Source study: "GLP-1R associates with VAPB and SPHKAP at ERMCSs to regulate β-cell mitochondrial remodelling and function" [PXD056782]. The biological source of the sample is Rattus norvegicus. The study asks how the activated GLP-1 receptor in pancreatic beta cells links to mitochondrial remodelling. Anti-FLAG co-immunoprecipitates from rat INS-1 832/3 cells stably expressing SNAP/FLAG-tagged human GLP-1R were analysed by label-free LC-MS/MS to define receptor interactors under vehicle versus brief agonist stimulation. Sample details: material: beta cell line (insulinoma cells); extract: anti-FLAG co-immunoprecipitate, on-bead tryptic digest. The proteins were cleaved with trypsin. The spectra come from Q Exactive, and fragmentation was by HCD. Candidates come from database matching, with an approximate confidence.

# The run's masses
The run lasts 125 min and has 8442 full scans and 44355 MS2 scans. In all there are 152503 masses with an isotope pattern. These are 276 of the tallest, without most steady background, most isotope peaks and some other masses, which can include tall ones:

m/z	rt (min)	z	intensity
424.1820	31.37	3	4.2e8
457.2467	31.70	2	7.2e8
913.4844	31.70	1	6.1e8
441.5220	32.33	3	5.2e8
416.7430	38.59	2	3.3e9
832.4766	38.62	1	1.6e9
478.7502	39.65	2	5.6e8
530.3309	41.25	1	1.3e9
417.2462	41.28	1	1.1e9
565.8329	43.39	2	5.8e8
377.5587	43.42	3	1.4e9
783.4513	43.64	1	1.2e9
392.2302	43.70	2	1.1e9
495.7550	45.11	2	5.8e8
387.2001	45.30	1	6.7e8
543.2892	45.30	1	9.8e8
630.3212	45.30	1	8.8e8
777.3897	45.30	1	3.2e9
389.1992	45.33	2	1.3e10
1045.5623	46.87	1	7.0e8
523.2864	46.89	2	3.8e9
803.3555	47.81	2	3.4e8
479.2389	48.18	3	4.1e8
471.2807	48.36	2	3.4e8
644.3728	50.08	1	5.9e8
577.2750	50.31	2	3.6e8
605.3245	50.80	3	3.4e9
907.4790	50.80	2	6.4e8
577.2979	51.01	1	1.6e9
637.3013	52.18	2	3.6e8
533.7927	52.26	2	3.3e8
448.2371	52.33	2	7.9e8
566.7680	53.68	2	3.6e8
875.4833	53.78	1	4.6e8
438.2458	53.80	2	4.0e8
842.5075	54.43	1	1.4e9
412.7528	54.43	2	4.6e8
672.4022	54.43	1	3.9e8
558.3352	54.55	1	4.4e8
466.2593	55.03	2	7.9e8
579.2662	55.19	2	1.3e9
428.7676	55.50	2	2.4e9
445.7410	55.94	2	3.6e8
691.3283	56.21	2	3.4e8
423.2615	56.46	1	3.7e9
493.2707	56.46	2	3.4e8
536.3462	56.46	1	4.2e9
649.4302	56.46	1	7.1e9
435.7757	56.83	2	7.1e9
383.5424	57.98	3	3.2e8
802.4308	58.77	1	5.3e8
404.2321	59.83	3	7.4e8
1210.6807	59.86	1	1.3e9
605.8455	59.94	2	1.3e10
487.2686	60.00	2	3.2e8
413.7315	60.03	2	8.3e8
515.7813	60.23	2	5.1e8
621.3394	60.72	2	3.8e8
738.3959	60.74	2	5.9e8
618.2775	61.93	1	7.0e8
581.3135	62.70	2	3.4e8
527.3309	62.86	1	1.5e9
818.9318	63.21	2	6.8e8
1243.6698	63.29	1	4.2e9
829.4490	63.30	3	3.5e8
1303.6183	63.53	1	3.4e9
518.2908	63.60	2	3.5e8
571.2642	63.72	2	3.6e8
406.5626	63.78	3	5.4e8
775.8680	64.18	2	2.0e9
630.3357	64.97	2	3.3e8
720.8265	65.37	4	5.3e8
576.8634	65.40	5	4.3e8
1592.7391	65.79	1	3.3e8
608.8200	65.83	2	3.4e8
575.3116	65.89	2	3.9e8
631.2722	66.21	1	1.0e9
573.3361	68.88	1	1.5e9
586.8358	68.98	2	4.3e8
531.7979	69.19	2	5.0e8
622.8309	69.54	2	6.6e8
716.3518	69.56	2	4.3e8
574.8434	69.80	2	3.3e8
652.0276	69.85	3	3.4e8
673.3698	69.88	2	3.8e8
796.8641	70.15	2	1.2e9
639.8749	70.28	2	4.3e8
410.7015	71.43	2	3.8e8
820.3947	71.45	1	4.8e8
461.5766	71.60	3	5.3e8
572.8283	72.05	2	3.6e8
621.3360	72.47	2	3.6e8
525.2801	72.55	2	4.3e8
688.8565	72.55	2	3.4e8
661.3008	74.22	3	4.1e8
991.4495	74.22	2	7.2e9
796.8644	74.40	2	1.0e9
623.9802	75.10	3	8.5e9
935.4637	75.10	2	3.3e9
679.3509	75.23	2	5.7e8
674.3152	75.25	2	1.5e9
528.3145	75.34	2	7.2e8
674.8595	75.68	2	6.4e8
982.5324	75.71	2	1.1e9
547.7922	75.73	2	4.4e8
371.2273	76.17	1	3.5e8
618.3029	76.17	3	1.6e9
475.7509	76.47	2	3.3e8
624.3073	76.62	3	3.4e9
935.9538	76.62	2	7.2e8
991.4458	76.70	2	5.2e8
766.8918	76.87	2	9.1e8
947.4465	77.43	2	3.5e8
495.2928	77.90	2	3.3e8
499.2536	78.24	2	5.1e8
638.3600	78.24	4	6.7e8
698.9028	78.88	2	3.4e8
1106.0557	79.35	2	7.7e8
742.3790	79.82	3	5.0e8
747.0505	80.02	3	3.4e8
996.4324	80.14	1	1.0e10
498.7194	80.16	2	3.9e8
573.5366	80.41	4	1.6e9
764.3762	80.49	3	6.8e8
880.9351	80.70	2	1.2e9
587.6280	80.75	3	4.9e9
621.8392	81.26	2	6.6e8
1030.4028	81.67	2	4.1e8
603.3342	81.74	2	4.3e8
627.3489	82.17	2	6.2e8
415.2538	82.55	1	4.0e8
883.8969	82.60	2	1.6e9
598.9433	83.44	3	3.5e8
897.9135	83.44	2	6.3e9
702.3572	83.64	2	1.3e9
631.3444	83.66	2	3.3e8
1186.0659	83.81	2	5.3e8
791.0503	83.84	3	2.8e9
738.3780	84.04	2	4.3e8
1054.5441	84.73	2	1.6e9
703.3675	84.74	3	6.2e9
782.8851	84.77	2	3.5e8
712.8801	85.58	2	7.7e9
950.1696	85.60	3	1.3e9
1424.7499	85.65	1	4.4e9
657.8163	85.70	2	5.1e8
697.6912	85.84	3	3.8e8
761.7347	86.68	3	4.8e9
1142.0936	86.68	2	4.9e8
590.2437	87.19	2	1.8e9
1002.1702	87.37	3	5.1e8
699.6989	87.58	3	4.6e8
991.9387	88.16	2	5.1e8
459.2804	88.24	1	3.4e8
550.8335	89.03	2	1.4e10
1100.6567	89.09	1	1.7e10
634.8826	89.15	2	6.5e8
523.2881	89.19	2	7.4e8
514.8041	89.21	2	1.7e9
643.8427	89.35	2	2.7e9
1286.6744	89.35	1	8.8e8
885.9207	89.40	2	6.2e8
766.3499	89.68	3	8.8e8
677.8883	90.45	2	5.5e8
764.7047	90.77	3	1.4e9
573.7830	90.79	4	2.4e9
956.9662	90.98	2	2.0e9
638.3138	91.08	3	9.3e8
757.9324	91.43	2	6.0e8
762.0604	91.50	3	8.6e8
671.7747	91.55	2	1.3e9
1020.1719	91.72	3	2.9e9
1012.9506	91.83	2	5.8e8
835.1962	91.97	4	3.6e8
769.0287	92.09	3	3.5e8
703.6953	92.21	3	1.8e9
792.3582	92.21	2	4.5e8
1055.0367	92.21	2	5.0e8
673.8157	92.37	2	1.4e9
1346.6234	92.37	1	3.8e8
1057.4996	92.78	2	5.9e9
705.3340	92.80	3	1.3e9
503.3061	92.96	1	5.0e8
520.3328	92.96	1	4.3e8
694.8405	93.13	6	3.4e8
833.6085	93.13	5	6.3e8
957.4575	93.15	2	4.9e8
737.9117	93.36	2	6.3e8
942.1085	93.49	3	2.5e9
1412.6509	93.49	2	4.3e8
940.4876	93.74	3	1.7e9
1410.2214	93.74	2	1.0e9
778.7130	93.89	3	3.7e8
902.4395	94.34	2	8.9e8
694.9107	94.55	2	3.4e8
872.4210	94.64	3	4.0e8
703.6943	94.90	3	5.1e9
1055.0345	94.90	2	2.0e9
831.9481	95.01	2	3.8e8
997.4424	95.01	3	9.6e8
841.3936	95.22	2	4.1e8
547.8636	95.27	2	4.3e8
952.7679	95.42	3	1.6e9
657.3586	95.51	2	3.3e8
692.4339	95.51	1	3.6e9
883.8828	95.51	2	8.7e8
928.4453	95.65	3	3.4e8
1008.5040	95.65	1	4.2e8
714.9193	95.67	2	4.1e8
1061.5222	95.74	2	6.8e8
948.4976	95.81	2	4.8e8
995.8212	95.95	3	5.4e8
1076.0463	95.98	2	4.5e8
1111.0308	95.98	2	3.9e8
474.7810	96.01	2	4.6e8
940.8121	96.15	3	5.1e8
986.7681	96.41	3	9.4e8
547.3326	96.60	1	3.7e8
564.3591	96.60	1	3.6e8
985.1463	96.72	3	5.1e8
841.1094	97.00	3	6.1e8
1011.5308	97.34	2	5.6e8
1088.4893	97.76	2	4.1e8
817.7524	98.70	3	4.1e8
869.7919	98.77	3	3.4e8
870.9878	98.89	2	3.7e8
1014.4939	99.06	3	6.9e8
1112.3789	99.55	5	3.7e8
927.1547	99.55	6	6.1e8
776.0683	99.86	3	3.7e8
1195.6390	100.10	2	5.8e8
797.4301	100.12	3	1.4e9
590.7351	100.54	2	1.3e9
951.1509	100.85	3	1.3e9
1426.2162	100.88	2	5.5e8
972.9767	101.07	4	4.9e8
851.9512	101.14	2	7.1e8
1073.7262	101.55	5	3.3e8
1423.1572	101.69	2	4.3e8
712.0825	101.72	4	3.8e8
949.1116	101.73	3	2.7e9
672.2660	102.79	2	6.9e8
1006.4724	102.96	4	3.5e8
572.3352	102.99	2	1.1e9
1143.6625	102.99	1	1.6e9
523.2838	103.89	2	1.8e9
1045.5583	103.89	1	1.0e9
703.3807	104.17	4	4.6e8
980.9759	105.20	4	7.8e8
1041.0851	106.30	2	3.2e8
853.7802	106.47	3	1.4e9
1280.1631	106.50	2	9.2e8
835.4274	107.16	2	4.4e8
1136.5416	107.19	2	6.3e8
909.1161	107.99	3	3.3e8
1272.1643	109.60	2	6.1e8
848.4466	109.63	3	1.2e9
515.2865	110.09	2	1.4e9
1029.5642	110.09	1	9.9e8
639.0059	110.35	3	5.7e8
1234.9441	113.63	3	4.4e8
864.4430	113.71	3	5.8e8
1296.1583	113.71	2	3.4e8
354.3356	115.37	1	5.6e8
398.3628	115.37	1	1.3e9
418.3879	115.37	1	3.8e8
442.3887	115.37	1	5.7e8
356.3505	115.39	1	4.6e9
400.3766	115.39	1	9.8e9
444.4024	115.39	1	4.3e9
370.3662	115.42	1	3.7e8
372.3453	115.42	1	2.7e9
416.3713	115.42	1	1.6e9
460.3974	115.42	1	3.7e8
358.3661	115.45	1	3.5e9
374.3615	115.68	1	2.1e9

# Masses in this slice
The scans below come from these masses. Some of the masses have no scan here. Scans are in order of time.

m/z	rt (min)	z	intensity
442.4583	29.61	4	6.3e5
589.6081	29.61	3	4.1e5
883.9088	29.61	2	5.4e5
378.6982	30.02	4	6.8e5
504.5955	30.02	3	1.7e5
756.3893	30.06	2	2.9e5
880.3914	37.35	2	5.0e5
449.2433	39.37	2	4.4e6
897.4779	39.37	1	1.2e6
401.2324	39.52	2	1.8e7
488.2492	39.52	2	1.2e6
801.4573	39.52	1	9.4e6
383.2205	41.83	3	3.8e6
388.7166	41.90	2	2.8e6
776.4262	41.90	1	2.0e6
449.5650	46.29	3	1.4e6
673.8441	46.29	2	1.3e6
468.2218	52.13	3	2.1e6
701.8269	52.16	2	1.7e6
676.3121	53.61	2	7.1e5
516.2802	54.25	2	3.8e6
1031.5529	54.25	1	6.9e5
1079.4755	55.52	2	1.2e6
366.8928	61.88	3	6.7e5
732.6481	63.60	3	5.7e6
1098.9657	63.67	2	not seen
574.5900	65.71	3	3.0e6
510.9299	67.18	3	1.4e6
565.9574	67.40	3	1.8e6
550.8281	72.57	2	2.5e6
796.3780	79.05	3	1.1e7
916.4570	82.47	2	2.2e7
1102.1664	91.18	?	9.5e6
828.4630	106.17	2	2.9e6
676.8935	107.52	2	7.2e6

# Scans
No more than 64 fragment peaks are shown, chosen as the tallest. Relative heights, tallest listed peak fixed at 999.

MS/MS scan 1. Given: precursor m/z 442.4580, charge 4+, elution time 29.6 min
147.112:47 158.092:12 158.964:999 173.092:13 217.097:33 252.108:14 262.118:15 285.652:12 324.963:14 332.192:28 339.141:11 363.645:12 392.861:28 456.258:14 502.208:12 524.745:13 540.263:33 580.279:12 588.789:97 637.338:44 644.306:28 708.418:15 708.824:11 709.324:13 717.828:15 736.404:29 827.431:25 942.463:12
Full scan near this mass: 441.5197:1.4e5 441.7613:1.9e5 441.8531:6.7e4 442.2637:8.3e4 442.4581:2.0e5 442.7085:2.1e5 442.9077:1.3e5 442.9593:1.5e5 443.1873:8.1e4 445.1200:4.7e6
Assignment: FNAEEPHDKETHGQK
Posterior probability: 99%
What each peak is:
y_1 147.112
y_3 332.192
y_5++ 285.652
y_7 827.431
y_8 942.463
y_9++ 540.263
y_10++ 588.789
y_10+++ 392.861
y_12++ 717.828
b_2 262.118
y_10-NH3++ 580.279
y_11-H2O++ 644.306
y_12-H2O++ 708.824
y_12-H2O++ M+1 709.324

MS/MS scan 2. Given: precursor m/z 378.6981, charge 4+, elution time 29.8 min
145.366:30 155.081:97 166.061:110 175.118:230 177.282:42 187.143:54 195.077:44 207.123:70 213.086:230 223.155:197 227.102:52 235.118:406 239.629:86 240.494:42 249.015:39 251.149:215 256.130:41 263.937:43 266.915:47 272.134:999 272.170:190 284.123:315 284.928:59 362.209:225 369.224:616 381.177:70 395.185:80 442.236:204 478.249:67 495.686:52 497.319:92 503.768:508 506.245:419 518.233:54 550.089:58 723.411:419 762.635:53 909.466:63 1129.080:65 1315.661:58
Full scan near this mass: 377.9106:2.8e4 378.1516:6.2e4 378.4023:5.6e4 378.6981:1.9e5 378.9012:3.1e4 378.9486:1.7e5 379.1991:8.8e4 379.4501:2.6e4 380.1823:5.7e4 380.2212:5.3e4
Assignment: RDPHPGEPEKPPR
Posterior probability: 99%
What each peak is:
y_1 175.118
y_2 272.170
y_3 369.224
y_4 497.319
y_6 723.411
y_6++ 362.209
y_8 909.466
y_9++ 503.768
b_2 272.134
b_4 506.245
b_7++ 395.185
a_4 478.249
internal PG 155.081
internal PH-CO 207.123
internal DP 213.086
internal EP 227.102
internal PH 235.118
internal PGE 284.123
internal PGEP 381.177
internal PHPGE 518.233

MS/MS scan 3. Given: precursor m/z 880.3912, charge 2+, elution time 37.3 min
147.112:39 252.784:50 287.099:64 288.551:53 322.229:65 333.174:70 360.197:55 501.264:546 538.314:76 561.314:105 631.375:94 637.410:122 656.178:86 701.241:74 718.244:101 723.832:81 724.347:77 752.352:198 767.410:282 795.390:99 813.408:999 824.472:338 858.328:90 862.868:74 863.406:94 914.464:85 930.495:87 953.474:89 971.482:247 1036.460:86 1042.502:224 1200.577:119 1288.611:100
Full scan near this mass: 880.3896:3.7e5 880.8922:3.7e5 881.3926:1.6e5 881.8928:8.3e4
Assignment: ADGDNSGTAGTPGGTPAADK
Posterior probability: 90%
What each peak is:
y_1 147.112
y_3 333.174
y_5 501.264
y_9 813.408
y_10 914.464
y_11 971.482
y_12 1042.502
y_14 1200.577
y_9-H2O 795.390
y_11-H2O 953.474
b_8-NH3 701.241
internal GDN 287.099

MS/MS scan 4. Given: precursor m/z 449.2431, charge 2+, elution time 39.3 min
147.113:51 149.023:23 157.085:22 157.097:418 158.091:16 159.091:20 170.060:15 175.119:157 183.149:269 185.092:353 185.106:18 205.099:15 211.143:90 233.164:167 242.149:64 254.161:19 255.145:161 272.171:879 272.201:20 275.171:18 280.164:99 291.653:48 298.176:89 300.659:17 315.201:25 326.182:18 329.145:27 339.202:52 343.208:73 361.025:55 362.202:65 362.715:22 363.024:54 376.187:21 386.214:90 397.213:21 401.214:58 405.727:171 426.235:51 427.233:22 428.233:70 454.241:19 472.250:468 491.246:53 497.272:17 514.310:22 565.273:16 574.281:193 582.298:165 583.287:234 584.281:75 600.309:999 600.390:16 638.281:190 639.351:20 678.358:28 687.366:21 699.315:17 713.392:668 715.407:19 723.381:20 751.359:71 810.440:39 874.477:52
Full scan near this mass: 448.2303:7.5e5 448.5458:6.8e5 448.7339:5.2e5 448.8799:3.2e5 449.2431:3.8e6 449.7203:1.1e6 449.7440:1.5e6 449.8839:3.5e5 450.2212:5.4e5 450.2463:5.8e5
Assignment: SPIQAEPR
Posterior probability: 99%
What each peak is:
y_1 175.119
y_2 272.171
y_3 401.214
y_4 472.250
y_5 600.309
y_5++ 300.659
y_6 713.392
y_7 810.440
y_7++ 405.727
b_2 185.092
b_3 298.176
b_4 426.235
b_5 497.272
y_1-NH3 158.091
y_2-H2O 254.161
y_2-NH3 255.145
y_4-H2O 454.241
y_5-H2O 582.298
y_5-NH3 583.287
y_5-H2O++ 291.653
y_7-NH3++ 397.213
b_3-H2O 280.164
a_2 157.097
internal PI-CO 183.149
internal PI 211.143
internal IQ 242.149
internal QAE 329.145
internal PIQ 339.202

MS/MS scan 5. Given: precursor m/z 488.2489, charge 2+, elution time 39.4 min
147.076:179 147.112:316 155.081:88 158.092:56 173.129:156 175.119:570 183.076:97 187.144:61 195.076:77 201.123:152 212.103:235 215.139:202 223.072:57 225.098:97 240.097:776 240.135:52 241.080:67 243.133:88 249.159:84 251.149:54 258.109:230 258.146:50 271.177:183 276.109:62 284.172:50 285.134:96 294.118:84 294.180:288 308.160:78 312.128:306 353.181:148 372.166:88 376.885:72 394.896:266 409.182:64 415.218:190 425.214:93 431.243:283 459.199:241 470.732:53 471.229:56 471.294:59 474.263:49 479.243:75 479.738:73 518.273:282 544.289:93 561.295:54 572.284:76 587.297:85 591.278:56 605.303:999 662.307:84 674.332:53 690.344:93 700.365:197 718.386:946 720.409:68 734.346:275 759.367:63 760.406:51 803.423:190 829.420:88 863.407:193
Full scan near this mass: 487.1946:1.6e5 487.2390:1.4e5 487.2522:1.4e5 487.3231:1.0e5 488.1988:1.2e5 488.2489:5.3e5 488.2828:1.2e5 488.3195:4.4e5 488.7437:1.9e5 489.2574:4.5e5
Assignment: EQLSSHFK
Posterior probability: 99%
What each peak is:
y_1 147.112
y_2 294.180
y_3 431.243
y_4 518.273
y_5 605.303
y_6 718.386
b_2 258.109
y_5-H2O 587.297
y_7-NH3 829.420
y_7-NH3++ 415.218
b_2-H2O 240.097
b_2-NH3 241.080
b_3-H2O 353.181
precursor-H2O++ 479.243
precursor-NH3++ 479.738
internal LS-CO 173.129
internal LS 201.123
internal SH 225.098
internal HF 285.134
internal SSH-H2O 294.118
internal SSH 312.128
internal SHF 372.166
internal LSSH 425.214
internal SSHF 459.199

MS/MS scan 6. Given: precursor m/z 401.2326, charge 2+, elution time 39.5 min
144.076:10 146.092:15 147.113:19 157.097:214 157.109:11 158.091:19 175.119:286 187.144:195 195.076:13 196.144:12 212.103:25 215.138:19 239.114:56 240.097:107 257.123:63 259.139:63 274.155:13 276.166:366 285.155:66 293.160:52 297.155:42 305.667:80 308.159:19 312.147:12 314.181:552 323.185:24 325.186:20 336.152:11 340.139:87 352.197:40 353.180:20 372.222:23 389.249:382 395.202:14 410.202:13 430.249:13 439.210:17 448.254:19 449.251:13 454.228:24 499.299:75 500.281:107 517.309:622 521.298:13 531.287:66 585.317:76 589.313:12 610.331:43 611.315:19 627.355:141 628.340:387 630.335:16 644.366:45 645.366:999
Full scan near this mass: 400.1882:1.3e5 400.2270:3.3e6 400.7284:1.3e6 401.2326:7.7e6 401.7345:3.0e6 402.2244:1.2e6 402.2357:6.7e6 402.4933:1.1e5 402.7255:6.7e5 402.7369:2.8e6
Assignment: GVQQLTR
Posterior probability: 99%
What each peak is:
y_1 175.119
y_2 276.166
y_3 389.249
y_4 517.309
y_5 645.366
y_5++ 323.185
b_2 157.097
b_3 285.155
y_1-H2O 157.109
y_1-NH3 158.091
y_2-NH3 259.139
y_3-NH3 372.222
y_4-H2O 499.299
y_4-NH3 500.281
y_5-NH3 628.340
y_5-H2O++ 314.181
b_4-H2O 395.202
internal LT-CO 187.144
internal LT 215.138
internal QQ 257.123

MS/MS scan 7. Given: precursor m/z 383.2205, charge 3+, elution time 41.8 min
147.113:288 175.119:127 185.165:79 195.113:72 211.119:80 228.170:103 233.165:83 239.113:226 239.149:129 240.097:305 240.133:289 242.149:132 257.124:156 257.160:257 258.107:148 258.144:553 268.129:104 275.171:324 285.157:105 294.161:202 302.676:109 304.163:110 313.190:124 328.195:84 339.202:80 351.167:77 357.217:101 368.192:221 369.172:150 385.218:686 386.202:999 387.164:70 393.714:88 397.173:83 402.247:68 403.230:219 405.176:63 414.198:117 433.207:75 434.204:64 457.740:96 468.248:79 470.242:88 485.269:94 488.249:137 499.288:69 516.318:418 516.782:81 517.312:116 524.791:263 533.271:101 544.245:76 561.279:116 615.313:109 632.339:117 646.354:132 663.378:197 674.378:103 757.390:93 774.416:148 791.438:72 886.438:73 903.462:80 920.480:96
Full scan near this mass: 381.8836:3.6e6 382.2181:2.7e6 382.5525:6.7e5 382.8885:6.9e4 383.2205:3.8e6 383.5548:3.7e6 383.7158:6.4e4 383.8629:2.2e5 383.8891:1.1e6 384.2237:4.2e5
Assignment: VKEQFLQQK
Posterior probability: 99%
What each peak is:
y_1 147.113
y_2 275.171
y_3 403.230
y_4 516.318
y_5 663.378
y_6 791.438
y_7 920.480
y_8++ 524.791
b_2 228.170
b_3 357.217
b_4 485.269
b_5 632.339
y_2-H2O 257.160
y_2-NH3 258.144
y_3-H2O 385.218
y_3-NH3 386.202
y_4-NH3 499.288
y_5-NH3 646.354
y_6-NH3 774.416
y_7-NH3 903.462
b_3-H2O 339.202
b_4-NH3 468.248
b_5-NH3 615.313
internal EQ-H2O 240.097
internal LQ 242.149
internal QQ 257.124
internal EQ 258.107
internal EQF-H2O 387.164
internal EQF 405.176
internal KEQF 533.271

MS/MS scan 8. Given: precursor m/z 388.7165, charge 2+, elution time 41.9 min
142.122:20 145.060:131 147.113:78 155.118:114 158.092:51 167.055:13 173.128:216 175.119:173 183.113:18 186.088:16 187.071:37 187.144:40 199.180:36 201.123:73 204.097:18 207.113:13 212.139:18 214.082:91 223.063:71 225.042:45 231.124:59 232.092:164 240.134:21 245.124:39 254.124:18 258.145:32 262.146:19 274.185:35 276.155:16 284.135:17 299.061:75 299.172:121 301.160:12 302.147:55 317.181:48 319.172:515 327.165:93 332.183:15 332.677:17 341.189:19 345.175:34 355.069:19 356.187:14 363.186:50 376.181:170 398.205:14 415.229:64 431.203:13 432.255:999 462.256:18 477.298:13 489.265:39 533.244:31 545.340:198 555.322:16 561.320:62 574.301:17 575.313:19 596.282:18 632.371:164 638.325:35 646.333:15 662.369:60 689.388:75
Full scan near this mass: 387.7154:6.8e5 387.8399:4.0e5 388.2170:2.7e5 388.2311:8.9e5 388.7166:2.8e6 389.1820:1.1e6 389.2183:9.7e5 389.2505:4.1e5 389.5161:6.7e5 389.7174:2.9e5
Assignment: SGSIIGSR
Posterior probability: 99%
What each peak is:
y_1 175.119
y_3 319.172
y_4 432.255
y_5 545.340
y_6 632.371
y_7 689.388
b_2 145.060
b_3 232.092
b_4 345.175
y_1-NH3 158.092
y_2-NH3 245.124
y_3-H2O 301.160
y_3-NH3 302.147
y_4-NH3 415.229
b_3-H2O 214.082
b_4-H2O 327.165
a_3 204.097
a_4 317.181
internal SI-CO 173.128
internal SI-H2O 183.113
internal SI 201.123
internal GSI-H2O 240.134
internal GSI 258.145

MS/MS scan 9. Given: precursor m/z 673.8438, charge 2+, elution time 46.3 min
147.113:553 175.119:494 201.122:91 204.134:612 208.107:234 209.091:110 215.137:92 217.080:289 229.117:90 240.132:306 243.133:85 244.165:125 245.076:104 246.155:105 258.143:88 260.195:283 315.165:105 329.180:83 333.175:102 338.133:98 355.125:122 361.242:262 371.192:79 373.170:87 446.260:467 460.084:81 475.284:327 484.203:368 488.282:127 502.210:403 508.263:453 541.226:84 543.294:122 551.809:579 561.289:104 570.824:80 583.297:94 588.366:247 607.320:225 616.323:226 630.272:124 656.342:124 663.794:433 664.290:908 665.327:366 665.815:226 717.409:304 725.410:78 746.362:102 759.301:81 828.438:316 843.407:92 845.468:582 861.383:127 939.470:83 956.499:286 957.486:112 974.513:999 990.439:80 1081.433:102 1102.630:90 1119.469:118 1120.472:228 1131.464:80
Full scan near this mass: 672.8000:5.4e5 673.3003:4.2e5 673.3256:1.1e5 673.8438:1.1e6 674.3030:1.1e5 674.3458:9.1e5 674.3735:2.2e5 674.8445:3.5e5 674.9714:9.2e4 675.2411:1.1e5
Assignment: DEKEQELNTLK
Posterior probability: 99%
What each peak is:
y_1 147.113
y_2 260.195
y_3 361.242
y_4 475.284
y_5 588.366
y_6 717.409
y_7 845.468
y_8 974.513
y_9++ 551.809
y_10++ 616.323
b_2 245.076
b_3 373.170
b_4 502.210
b_5 630.272
b_6 759.301
y_7-NH3 828.438
y_8-H2O 956.499
y_8-NH3 957.486
y_9-NH3++ 543.294
y_10-H2O++ 607.320
b_4-H2O 484.203
a_2 217.080
precursor-NH3++ 665.327
internal TL 215.137
internal EK-H2O 240.132
internal EL 243.133
internal EK 258.143
internal LNT 329.180
internal QEL 371.192

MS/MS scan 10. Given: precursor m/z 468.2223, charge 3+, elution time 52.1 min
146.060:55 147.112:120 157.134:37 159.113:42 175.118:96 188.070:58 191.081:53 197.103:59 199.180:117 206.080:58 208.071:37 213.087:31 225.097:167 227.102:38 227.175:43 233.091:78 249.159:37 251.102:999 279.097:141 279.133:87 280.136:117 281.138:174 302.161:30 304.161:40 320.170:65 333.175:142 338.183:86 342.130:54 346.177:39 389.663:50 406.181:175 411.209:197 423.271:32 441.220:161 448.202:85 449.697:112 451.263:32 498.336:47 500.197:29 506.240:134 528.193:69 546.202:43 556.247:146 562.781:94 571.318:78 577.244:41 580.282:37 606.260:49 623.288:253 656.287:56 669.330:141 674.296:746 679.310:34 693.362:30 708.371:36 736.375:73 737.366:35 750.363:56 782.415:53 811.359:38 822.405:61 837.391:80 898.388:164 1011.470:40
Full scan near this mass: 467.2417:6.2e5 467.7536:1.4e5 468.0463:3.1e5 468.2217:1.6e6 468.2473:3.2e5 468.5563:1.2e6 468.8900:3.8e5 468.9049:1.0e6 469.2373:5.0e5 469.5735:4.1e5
Assignment: DYILSHPEDGEK
Posterior probability: 99%
What each peak is:
y_1 147.112
y_3 333.175
y_4 448.202
y_5 577.244
y_6 674.296
y_7 811.359
y_7++ 406.181
y_8 898.388
y_8++ 449.697
y_9 1011.470
y_9++ 506.240
y_10++ 562.781
b_2 279.097
y_6-H2O 656.287
a_2 251.102
internal SH-CO 197.103
internal IL-CO 199.180
internal SH 225.097
internal PE 227.102
internal IL 227.175
internal LSH-H2O 320.170
internal LSH 338.183
internal PED 342.130
internal ILSH 451.263
internal PEDGE 528.193

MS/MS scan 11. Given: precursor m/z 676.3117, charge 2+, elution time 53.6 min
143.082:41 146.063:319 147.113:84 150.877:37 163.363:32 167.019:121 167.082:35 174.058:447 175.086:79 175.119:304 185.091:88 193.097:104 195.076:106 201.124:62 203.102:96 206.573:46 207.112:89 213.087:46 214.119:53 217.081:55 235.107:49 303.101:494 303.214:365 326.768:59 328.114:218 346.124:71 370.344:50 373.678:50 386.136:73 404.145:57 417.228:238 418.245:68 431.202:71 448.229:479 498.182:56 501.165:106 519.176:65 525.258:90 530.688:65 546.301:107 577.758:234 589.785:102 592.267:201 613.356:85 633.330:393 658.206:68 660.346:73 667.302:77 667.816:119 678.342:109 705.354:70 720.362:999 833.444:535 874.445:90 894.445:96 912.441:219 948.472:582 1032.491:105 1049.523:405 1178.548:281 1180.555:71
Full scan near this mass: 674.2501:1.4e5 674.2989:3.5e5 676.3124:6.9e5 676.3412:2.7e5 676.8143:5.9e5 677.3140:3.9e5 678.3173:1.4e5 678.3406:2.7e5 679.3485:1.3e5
Assignment: [Acetyl]-METDLSSQDRK
Posterior probability: 99%
What each peak is:
y_1 147.113
y_2 303.214
y_3 418.245
y_4 546.301
y_5 633.330
y_6 720.362
y_7 833.444
y_7++ 417.228
y_8 948.472
y_9 1049.523
y_9++ 525.258
y_10 1178.548
y_10++ 589.785
b_1 174.058
b_2 303.101
b_3 404.145
b_4 519.176
y_9-NH3 1032.491
b_3-H2O 386.136
b_4-H2O 501.165
a_1 146.063
precursor-H2O++ 667.302
internal LS 201.124
internal TD 217.081
internal ETD-H2O 328.114
internal ETD 346.124

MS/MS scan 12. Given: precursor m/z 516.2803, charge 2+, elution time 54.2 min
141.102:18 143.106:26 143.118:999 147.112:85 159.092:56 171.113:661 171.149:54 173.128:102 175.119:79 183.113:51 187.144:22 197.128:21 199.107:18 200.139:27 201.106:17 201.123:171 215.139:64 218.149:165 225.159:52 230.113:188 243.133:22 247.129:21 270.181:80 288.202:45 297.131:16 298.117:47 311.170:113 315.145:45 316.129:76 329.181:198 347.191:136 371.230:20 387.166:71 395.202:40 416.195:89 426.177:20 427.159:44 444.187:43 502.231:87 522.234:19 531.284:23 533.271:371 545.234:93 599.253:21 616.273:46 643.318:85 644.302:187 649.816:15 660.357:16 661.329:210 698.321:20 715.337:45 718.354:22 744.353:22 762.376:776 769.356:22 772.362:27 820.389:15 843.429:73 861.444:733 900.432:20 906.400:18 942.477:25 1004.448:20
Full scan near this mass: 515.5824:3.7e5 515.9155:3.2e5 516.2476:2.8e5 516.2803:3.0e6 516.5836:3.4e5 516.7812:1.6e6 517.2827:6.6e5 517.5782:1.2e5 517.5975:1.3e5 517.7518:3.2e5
Assignment: AVVTQWEAK
Posterior probability: 99%
What each peak is:
y_1 147.112
y_2 218.149
y_3 347.191
y_4 533.271
y_5 661.329
y_6 762.376
y_7 861.444
b_2 171.113
b_3 270.181
b_4 371.230
y_2-H2O 200.139
y_2-NH3 201.123
y_3-H2O 329.181
y_5-H2O 643.318
y_5-NH3 644.302
y_7-H2O 843.429
a_2 143.118
internal TQ 230.113
internal WE-H2O 298.117
internal QW 315.145
internal WE 316.129
internal WEA 387.166
internal TQW 416.195
internal QWE-H2O 426.177
internal QWE 444.187
internal TQWE 545.234
imm(W) 159.092

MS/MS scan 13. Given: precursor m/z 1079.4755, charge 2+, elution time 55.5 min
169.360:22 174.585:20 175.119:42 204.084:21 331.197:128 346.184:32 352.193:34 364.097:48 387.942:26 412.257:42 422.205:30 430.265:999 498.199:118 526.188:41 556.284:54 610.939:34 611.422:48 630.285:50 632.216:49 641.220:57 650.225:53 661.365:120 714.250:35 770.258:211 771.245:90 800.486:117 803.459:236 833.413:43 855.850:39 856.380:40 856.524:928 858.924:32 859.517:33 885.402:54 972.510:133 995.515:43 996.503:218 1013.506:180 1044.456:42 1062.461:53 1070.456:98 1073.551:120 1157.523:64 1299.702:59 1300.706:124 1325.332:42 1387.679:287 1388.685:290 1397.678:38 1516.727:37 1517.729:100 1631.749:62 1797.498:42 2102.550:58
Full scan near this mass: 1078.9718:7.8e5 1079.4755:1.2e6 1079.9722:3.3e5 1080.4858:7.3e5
Assignment: DGESHDEPESLQGDTTLGNR as its M+1 isotope
Posterior probability: 90%
What each peak is:
y_1 175.119
y_3 346.184
y_6 661.365
y_8 833.413
y_13 1387.679
y_14 1516.727
y_15 1631.749
b_5 526.188
b_6 641.220
b_7 770.258
precursor-NH3++ 1070.456
y_13 M+1 1388.685
y_14 M+1 1517.729

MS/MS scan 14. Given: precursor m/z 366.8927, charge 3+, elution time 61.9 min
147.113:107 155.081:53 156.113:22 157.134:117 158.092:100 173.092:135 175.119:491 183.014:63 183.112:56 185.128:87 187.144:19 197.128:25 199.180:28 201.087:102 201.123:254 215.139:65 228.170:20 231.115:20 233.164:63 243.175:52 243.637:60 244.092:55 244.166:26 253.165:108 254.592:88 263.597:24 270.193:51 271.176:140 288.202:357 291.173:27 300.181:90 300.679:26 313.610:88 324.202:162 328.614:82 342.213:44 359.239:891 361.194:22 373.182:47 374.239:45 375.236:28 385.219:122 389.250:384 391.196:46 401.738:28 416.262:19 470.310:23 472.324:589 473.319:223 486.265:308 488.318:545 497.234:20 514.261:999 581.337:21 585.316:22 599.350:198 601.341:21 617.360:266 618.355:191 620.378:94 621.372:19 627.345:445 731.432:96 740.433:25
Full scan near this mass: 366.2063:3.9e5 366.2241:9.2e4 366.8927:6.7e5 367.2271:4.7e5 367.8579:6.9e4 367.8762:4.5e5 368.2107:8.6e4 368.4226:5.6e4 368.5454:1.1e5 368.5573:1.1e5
Assignment: LRDEILALR
Posterior probability: 99%
What each peak is:
y_1 175.119
y_2 288.202
y_3 359.239
y_4 472.324
b_2 270.193
b_3 385.219
b_4 514.261
b_5 627.345
b_6 740.433
y_1-NH3 158.092
y_2-NH3 271.176
y_3-NH3 342.213
b_2-NH3 253.165
b_4-NH3 497.234
a_4 486.265
a_5 599.350
internal LA-CO 157.134
internal LA 185.128

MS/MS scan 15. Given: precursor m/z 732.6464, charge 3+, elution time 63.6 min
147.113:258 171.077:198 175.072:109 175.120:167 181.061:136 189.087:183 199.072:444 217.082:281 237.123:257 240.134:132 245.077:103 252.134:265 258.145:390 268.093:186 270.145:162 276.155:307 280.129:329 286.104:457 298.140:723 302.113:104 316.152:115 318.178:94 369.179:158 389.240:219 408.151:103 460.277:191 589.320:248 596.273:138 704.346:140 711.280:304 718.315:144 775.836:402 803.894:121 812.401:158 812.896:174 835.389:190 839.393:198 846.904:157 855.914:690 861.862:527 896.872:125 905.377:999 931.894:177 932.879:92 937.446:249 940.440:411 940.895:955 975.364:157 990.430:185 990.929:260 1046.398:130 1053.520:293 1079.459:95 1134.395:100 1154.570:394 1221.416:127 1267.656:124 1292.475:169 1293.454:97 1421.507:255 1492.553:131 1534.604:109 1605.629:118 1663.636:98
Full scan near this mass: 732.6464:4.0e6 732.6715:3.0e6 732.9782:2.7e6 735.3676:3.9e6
Assignment: ESVASGDDRAEEDMDEALEK
Posterior probability: 99%
What each peak is:
y_1 147.113
y_2 276.155
y_3 389.240
y_4 460.277
y_5 589.320
y_6 704.346
y_7 835.389
y_9 1079.459
y_12++ 718.315
y_13++ 775.836
y_15++ 861.862
y_16++ 905.377
y_17++ 940.895
y_18++ 990.430
b_2 217.082
b_3 316.152
y_2-H2O 258.145
y_16-NH3++ 896.872
y_17-H2O++ 931.894
b_2-H2O 199.072
b_3-H2O 298.140
b_4-H2O 369.179
a_2 189.087
internal ED 245.077
y_18++ M+1 990.929

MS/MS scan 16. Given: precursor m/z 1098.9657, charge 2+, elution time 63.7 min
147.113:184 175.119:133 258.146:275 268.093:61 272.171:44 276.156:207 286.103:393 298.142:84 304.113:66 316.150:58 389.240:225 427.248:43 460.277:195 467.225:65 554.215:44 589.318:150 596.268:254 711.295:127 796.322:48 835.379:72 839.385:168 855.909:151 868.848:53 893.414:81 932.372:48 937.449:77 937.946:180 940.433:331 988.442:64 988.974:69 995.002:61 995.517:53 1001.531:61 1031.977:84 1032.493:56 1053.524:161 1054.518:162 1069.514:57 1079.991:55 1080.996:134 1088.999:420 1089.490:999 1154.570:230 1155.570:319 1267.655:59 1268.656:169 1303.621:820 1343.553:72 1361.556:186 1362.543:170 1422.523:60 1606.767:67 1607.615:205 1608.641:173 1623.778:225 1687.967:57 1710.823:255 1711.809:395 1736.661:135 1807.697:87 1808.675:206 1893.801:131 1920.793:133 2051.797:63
Assignment: ESVASGDDRAEEDMDEALEK as its M+1 isotope
Posterior probability: 90%
What each peak is:
y_1 147.113
y_2 276.156
y_3 389.240
y_4 460.277
y_5 589.318
b_3 316.150
b_10 988.442
b_13 1361.556
b_15 1607.615
b_16 1736.661
b_17 1807.697
b_18 1920.793
y_2-H2O 258.146
b_3-H2O 298.142

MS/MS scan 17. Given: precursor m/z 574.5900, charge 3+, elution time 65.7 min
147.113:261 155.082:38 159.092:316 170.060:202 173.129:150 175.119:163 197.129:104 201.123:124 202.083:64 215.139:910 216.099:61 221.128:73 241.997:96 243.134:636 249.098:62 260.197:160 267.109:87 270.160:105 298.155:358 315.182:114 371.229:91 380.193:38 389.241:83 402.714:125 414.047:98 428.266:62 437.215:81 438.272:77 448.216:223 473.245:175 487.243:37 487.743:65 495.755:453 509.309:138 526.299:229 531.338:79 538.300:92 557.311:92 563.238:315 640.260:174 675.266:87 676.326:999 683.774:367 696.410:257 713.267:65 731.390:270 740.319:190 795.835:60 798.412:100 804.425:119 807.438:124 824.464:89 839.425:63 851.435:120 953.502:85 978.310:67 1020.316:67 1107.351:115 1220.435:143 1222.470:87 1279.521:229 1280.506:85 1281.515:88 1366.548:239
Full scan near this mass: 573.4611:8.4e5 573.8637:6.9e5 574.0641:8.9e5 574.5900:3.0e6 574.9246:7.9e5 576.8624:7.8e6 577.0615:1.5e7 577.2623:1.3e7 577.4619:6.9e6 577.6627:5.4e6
Assignment: unassigned

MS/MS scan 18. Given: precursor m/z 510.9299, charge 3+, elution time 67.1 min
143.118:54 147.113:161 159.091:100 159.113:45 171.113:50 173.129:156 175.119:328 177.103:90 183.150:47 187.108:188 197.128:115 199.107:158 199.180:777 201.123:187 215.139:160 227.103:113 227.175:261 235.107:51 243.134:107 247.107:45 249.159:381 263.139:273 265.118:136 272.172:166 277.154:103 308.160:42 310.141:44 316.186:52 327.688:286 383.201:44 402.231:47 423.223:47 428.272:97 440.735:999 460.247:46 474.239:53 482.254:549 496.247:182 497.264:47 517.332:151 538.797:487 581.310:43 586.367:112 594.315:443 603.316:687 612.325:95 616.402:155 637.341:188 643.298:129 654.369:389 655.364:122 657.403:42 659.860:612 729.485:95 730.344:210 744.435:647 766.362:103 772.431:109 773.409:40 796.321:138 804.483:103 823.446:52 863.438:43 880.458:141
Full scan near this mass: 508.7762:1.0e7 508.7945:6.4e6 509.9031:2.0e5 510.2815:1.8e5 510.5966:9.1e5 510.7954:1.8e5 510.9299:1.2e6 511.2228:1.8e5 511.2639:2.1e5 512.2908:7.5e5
Assignment: unknown

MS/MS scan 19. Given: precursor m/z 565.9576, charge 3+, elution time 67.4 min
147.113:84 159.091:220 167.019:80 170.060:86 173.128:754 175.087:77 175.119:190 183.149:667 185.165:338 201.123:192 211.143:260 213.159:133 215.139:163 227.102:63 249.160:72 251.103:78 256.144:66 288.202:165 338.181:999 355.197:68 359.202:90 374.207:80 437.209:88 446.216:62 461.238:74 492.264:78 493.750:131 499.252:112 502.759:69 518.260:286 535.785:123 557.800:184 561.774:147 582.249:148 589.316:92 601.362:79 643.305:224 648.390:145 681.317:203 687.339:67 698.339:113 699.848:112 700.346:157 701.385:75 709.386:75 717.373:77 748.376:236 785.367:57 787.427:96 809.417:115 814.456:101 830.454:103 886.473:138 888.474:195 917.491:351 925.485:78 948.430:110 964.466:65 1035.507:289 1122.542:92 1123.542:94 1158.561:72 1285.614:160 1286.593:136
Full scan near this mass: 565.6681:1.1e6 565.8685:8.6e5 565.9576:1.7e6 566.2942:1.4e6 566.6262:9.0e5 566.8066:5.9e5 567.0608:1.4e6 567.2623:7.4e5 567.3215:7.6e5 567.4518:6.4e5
Assignment: SLPIYSPEKVEDYR
Posterior probability: 99%
What each peak is:
y_1 175.119
y_2 338.181
y_4 582.249
y_5 681.317
y_6 809.417
y_8 1035.507
y_8++ 518.260
y_9 1122.542
y_9++ 561.774
y_10 1285.614
y_10++ 643.305
y_11++ 699.848
y_12++ 748.376
y_12+++ 499.252
b_2 201.123
a_2 173.128
internal LP-CO 183.149
internal LP 211.143
internal PE 227.102
internal YS 251.103
internal PEK 355.197
internal PIY 374.207
internal PIYS 461.238
internal PEKVED 698.339
y_11++ M+1 700.346
y_9 M+1 1123.542

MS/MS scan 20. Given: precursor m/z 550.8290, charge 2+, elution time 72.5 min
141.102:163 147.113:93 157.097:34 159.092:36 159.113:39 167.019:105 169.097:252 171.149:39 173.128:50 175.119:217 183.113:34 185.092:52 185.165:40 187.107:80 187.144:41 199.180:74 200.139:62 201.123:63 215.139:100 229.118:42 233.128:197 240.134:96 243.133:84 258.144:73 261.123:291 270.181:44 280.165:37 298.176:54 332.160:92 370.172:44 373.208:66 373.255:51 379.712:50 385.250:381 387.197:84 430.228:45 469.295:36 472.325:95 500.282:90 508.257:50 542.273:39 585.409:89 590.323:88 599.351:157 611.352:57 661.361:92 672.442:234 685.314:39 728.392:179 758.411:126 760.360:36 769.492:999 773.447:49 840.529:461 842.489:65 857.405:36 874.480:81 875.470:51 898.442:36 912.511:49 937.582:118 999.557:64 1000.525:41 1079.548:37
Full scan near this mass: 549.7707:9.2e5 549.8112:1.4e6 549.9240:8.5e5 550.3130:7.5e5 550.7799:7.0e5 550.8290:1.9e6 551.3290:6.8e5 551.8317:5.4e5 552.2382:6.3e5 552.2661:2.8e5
Assignment: YPAPSLVVVR
Posterior probability: 99%
What each peak is:
y_1 175.119
y_3 373.255
y_4 472.325
y_5 585.409
y_6 672.442
y_7 769.492
y_7++ 385.250
y_8 840.529
y_9 937.582
y_9++ 469.295
b_2 261.123
b_3 332.160
b_7 728.392
a_2 233.128
internal PA-CO 141.102
internal PS-CO 157.097
internal PA 169.097
internal SL-CO 173.128
internal SL-H2O 183.113
internal PS 185.092
internal SL 201.123
internal PSL-H2O 280.165
internal PSL 298.176
Probably co-isolated: VSALEVLPDR (2+), giving b_2 187.107, b_3 258.144, y_3 387.197, y_4 500.282, y_5 599.351, y_8 912.511

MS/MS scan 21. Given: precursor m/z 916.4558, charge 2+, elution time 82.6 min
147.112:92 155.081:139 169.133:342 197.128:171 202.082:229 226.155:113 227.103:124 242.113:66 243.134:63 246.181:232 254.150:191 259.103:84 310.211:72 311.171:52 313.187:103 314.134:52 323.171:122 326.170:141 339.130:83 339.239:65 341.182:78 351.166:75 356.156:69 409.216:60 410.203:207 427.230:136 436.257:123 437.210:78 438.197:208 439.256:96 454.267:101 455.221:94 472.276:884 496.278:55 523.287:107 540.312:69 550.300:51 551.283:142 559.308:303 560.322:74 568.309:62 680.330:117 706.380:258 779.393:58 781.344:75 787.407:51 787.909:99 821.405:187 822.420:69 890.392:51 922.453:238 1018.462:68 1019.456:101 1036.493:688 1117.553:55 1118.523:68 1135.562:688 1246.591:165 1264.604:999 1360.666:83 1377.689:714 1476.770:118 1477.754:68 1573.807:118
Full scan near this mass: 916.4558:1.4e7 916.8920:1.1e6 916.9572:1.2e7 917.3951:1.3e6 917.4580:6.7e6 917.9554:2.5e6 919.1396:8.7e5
Assignment: NSGPVLEVNTDFSPEVK
Posterior probability: 99%
What each peak is:
y_1 147.112
y_2 246.181
y_4 472.276
y_5 559.308
y_6 706.380
y_7 821.405
y_8 922.453
y_9 1036.493
y_10 1135.562
y_11 1264.604
y_12 1377.689
y_14 1573.807
y_14++ 787.407
b_2 202.082
b_3 259.103
b_4 356.156
b_5 455.221
b_6 568.309
y_4-H2O 454.267
y_10-H2O 1117.553
y_11-H2O 1246.591
y_12-NH3 1360.666
b_4-NH3 339.130
b_5-H2O 437.210
b_5-NH3 438.197
b_6-H2O 550.300
b_6-NH3 551.283
b_7-NH3 680.330
b_8-NH3 779.393
a_5 427.230
a_6 540.312
internal GP 155.081
internal PV-CO 169.133
internal PV 197.128
internal PE 227.103
internal SGP 242.113
internal LE 243.134
internal GPV 254.150
internal PVL 310.211
internal SPE 314.134
internal PEV 326.170
internal SGPV 341.182
internal PVLE 439.256

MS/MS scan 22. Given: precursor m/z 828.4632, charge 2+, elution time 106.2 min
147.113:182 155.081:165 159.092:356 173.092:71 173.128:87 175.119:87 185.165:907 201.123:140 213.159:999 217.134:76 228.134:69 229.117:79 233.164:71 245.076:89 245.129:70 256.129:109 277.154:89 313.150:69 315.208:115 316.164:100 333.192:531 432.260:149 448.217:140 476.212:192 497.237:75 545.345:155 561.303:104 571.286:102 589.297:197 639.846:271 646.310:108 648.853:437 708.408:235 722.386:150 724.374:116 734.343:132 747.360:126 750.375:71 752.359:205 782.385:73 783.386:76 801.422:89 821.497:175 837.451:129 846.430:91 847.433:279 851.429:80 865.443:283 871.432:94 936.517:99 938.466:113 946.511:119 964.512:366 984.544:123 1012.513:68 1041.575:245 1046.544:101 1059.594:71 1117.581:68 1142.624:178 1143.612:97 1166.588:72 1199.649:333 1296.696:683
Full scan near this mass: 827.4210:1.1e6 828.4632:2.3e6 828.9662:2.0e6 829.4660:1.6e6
Assignment: VLFPGTGYLYLVWK
Posterior probability: 99%
What each peak is:
y_1 147.113
y_2 333.192
y_3 432.260
y_4 545.345
y_5 708.408
y_6 821.497
y_8 1041.575
y_9 1142.624
y_10 1199.649
y_11 1296.696
y_11++ 648.853
y_12++ 722.386
b_2 213.159
y_2-NH3 316.164
y_11-H2O++ 639.846
a_2 185.165
internal PG 155.081
internal FP-CO 217.134
internal FP 245.129
internal PGT 256.129
internal YL 277.154
internal PGTG 313.150
internal PGTGY 476.212
internal GYLY 497.237
internal PGTGYL 589.297
imm(W) 159.092

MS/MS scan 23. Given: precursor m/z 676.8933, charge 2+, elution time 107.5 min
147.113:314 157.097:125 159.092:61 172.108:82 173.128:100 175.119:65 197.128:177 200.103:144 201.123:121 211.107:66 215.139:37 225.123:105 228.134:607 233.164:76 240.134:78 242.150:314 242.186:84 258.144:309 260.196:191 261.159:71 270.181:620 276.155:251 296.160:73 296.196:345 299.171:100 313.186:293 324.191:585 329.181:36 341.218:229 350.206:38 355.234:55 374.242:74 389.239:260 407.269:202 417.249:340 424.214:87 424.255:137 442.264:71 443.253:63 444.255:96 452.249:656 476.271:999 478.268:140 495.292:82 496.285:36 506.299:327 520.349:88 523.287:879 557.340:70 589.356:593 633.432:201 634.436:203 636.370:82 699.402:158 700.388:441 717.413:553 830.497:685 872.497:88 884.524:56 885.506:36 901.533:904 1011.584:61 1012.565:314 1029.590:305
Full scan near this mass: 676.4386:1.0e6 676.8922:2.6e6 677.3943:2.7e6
Assignment: [Gln->pyro-Glu]-QLVQALQISLEK
Posterior probability: 99%
What each peak is:
y_1 147.113
y_2 276.155
y_3 389.239
y_4 476.271
y_5 589.356
y_6 717.413
y_7 830.497
y_8 901.533
y_9 1029.590
b_2 225.123
b_3 324.191
b_4 452.249
b_5 523.287
b_6 636.370
y_2-H2O 258.144
y_6-H2O 699.402
y_6-NH3 700.388
y_6-H2O++ 350.206
y_8-H2O++ 442.264
y_9-H2O 1011.584
y_9-NH3 1012.565
y_9-H2O++ 506.299
a_2 197.128
a_3 296.196
a_4 424.255
a_5 495.292
internal QA-CO 172.108
internal IS-CO 173.128
internal QA 200.103
internal IS 201.123
internal VQ 228.134
internal LQ 242.150
internal VQA 299.171
internal QAL 313.186
internal QIS 329.181
internal LVQ 341.218
internal LQI 355.234

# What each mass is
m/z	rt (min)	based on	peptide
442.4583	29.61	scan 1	FNAEEPHDKETHGQK
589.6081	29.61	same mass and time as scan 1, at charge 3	FNAEEPHDKETHGQK
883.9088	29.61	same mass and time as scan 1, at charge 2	FNAEEPHDKETHGQK
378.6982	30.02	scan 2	RDPHPGEPEKPPR
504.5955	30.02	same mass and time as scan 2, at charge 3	RDPHPGEPEKPPR
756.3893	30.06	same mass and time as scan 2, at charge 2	RDPHPGEPEKPPR
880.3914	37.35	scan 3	ADGDNSGTAGTPGGTPAADK
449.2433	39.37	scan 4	SPIQAEPR
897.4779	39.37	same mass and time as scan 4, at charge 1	SPIQAEPR
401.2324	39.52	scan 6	GVQQLTR
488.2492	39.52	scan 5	EQLSSHFK
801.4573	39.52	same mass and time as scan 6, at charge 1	GVQQLTR
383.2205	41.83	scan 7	VKEQFLQQK
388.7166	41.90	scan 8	SGSIIGSR
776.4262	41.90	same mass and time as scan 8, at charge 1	SGSIIGSR
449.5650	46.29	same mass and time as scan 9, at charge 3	DEKEQELNTLK
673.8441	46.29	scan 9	DEKEQELNTLK
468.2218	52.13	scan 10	DYILSHPEDGEK
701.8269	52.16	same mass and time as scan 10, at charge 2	DYILSHPEDGEK
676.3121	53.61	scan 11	[Acetyl]-METDLSSQDRK
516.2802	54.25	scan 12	AVVTQWEAK
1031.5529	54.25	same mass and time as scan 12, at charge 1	AVVTQWEAK
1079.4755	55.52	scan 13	DGESHDEPESLQGDTTLGNR as its M+1 isotope
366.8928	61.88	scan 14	LRDEILALR
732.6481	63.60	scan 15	ESVASGDDRAEEDMDEALEK
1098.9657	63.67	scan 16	ESVASGDDRAEEDMDEALEK as its M+1 isotope
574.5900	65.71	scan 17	unknown
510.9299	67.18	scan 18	unknown
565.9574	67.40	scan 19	SLPIYSPEKVEDYR
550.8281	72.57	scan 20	YPAPSLVVVR
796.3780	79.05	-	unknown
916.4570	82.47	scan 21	NSGPVLEVNTDFSPEVK
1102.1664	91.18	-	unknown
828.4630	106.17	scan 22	VLFPGTGYLYLVWK
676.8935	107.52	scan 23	[Gln->pyro-Glu]-QLVQALQISLEK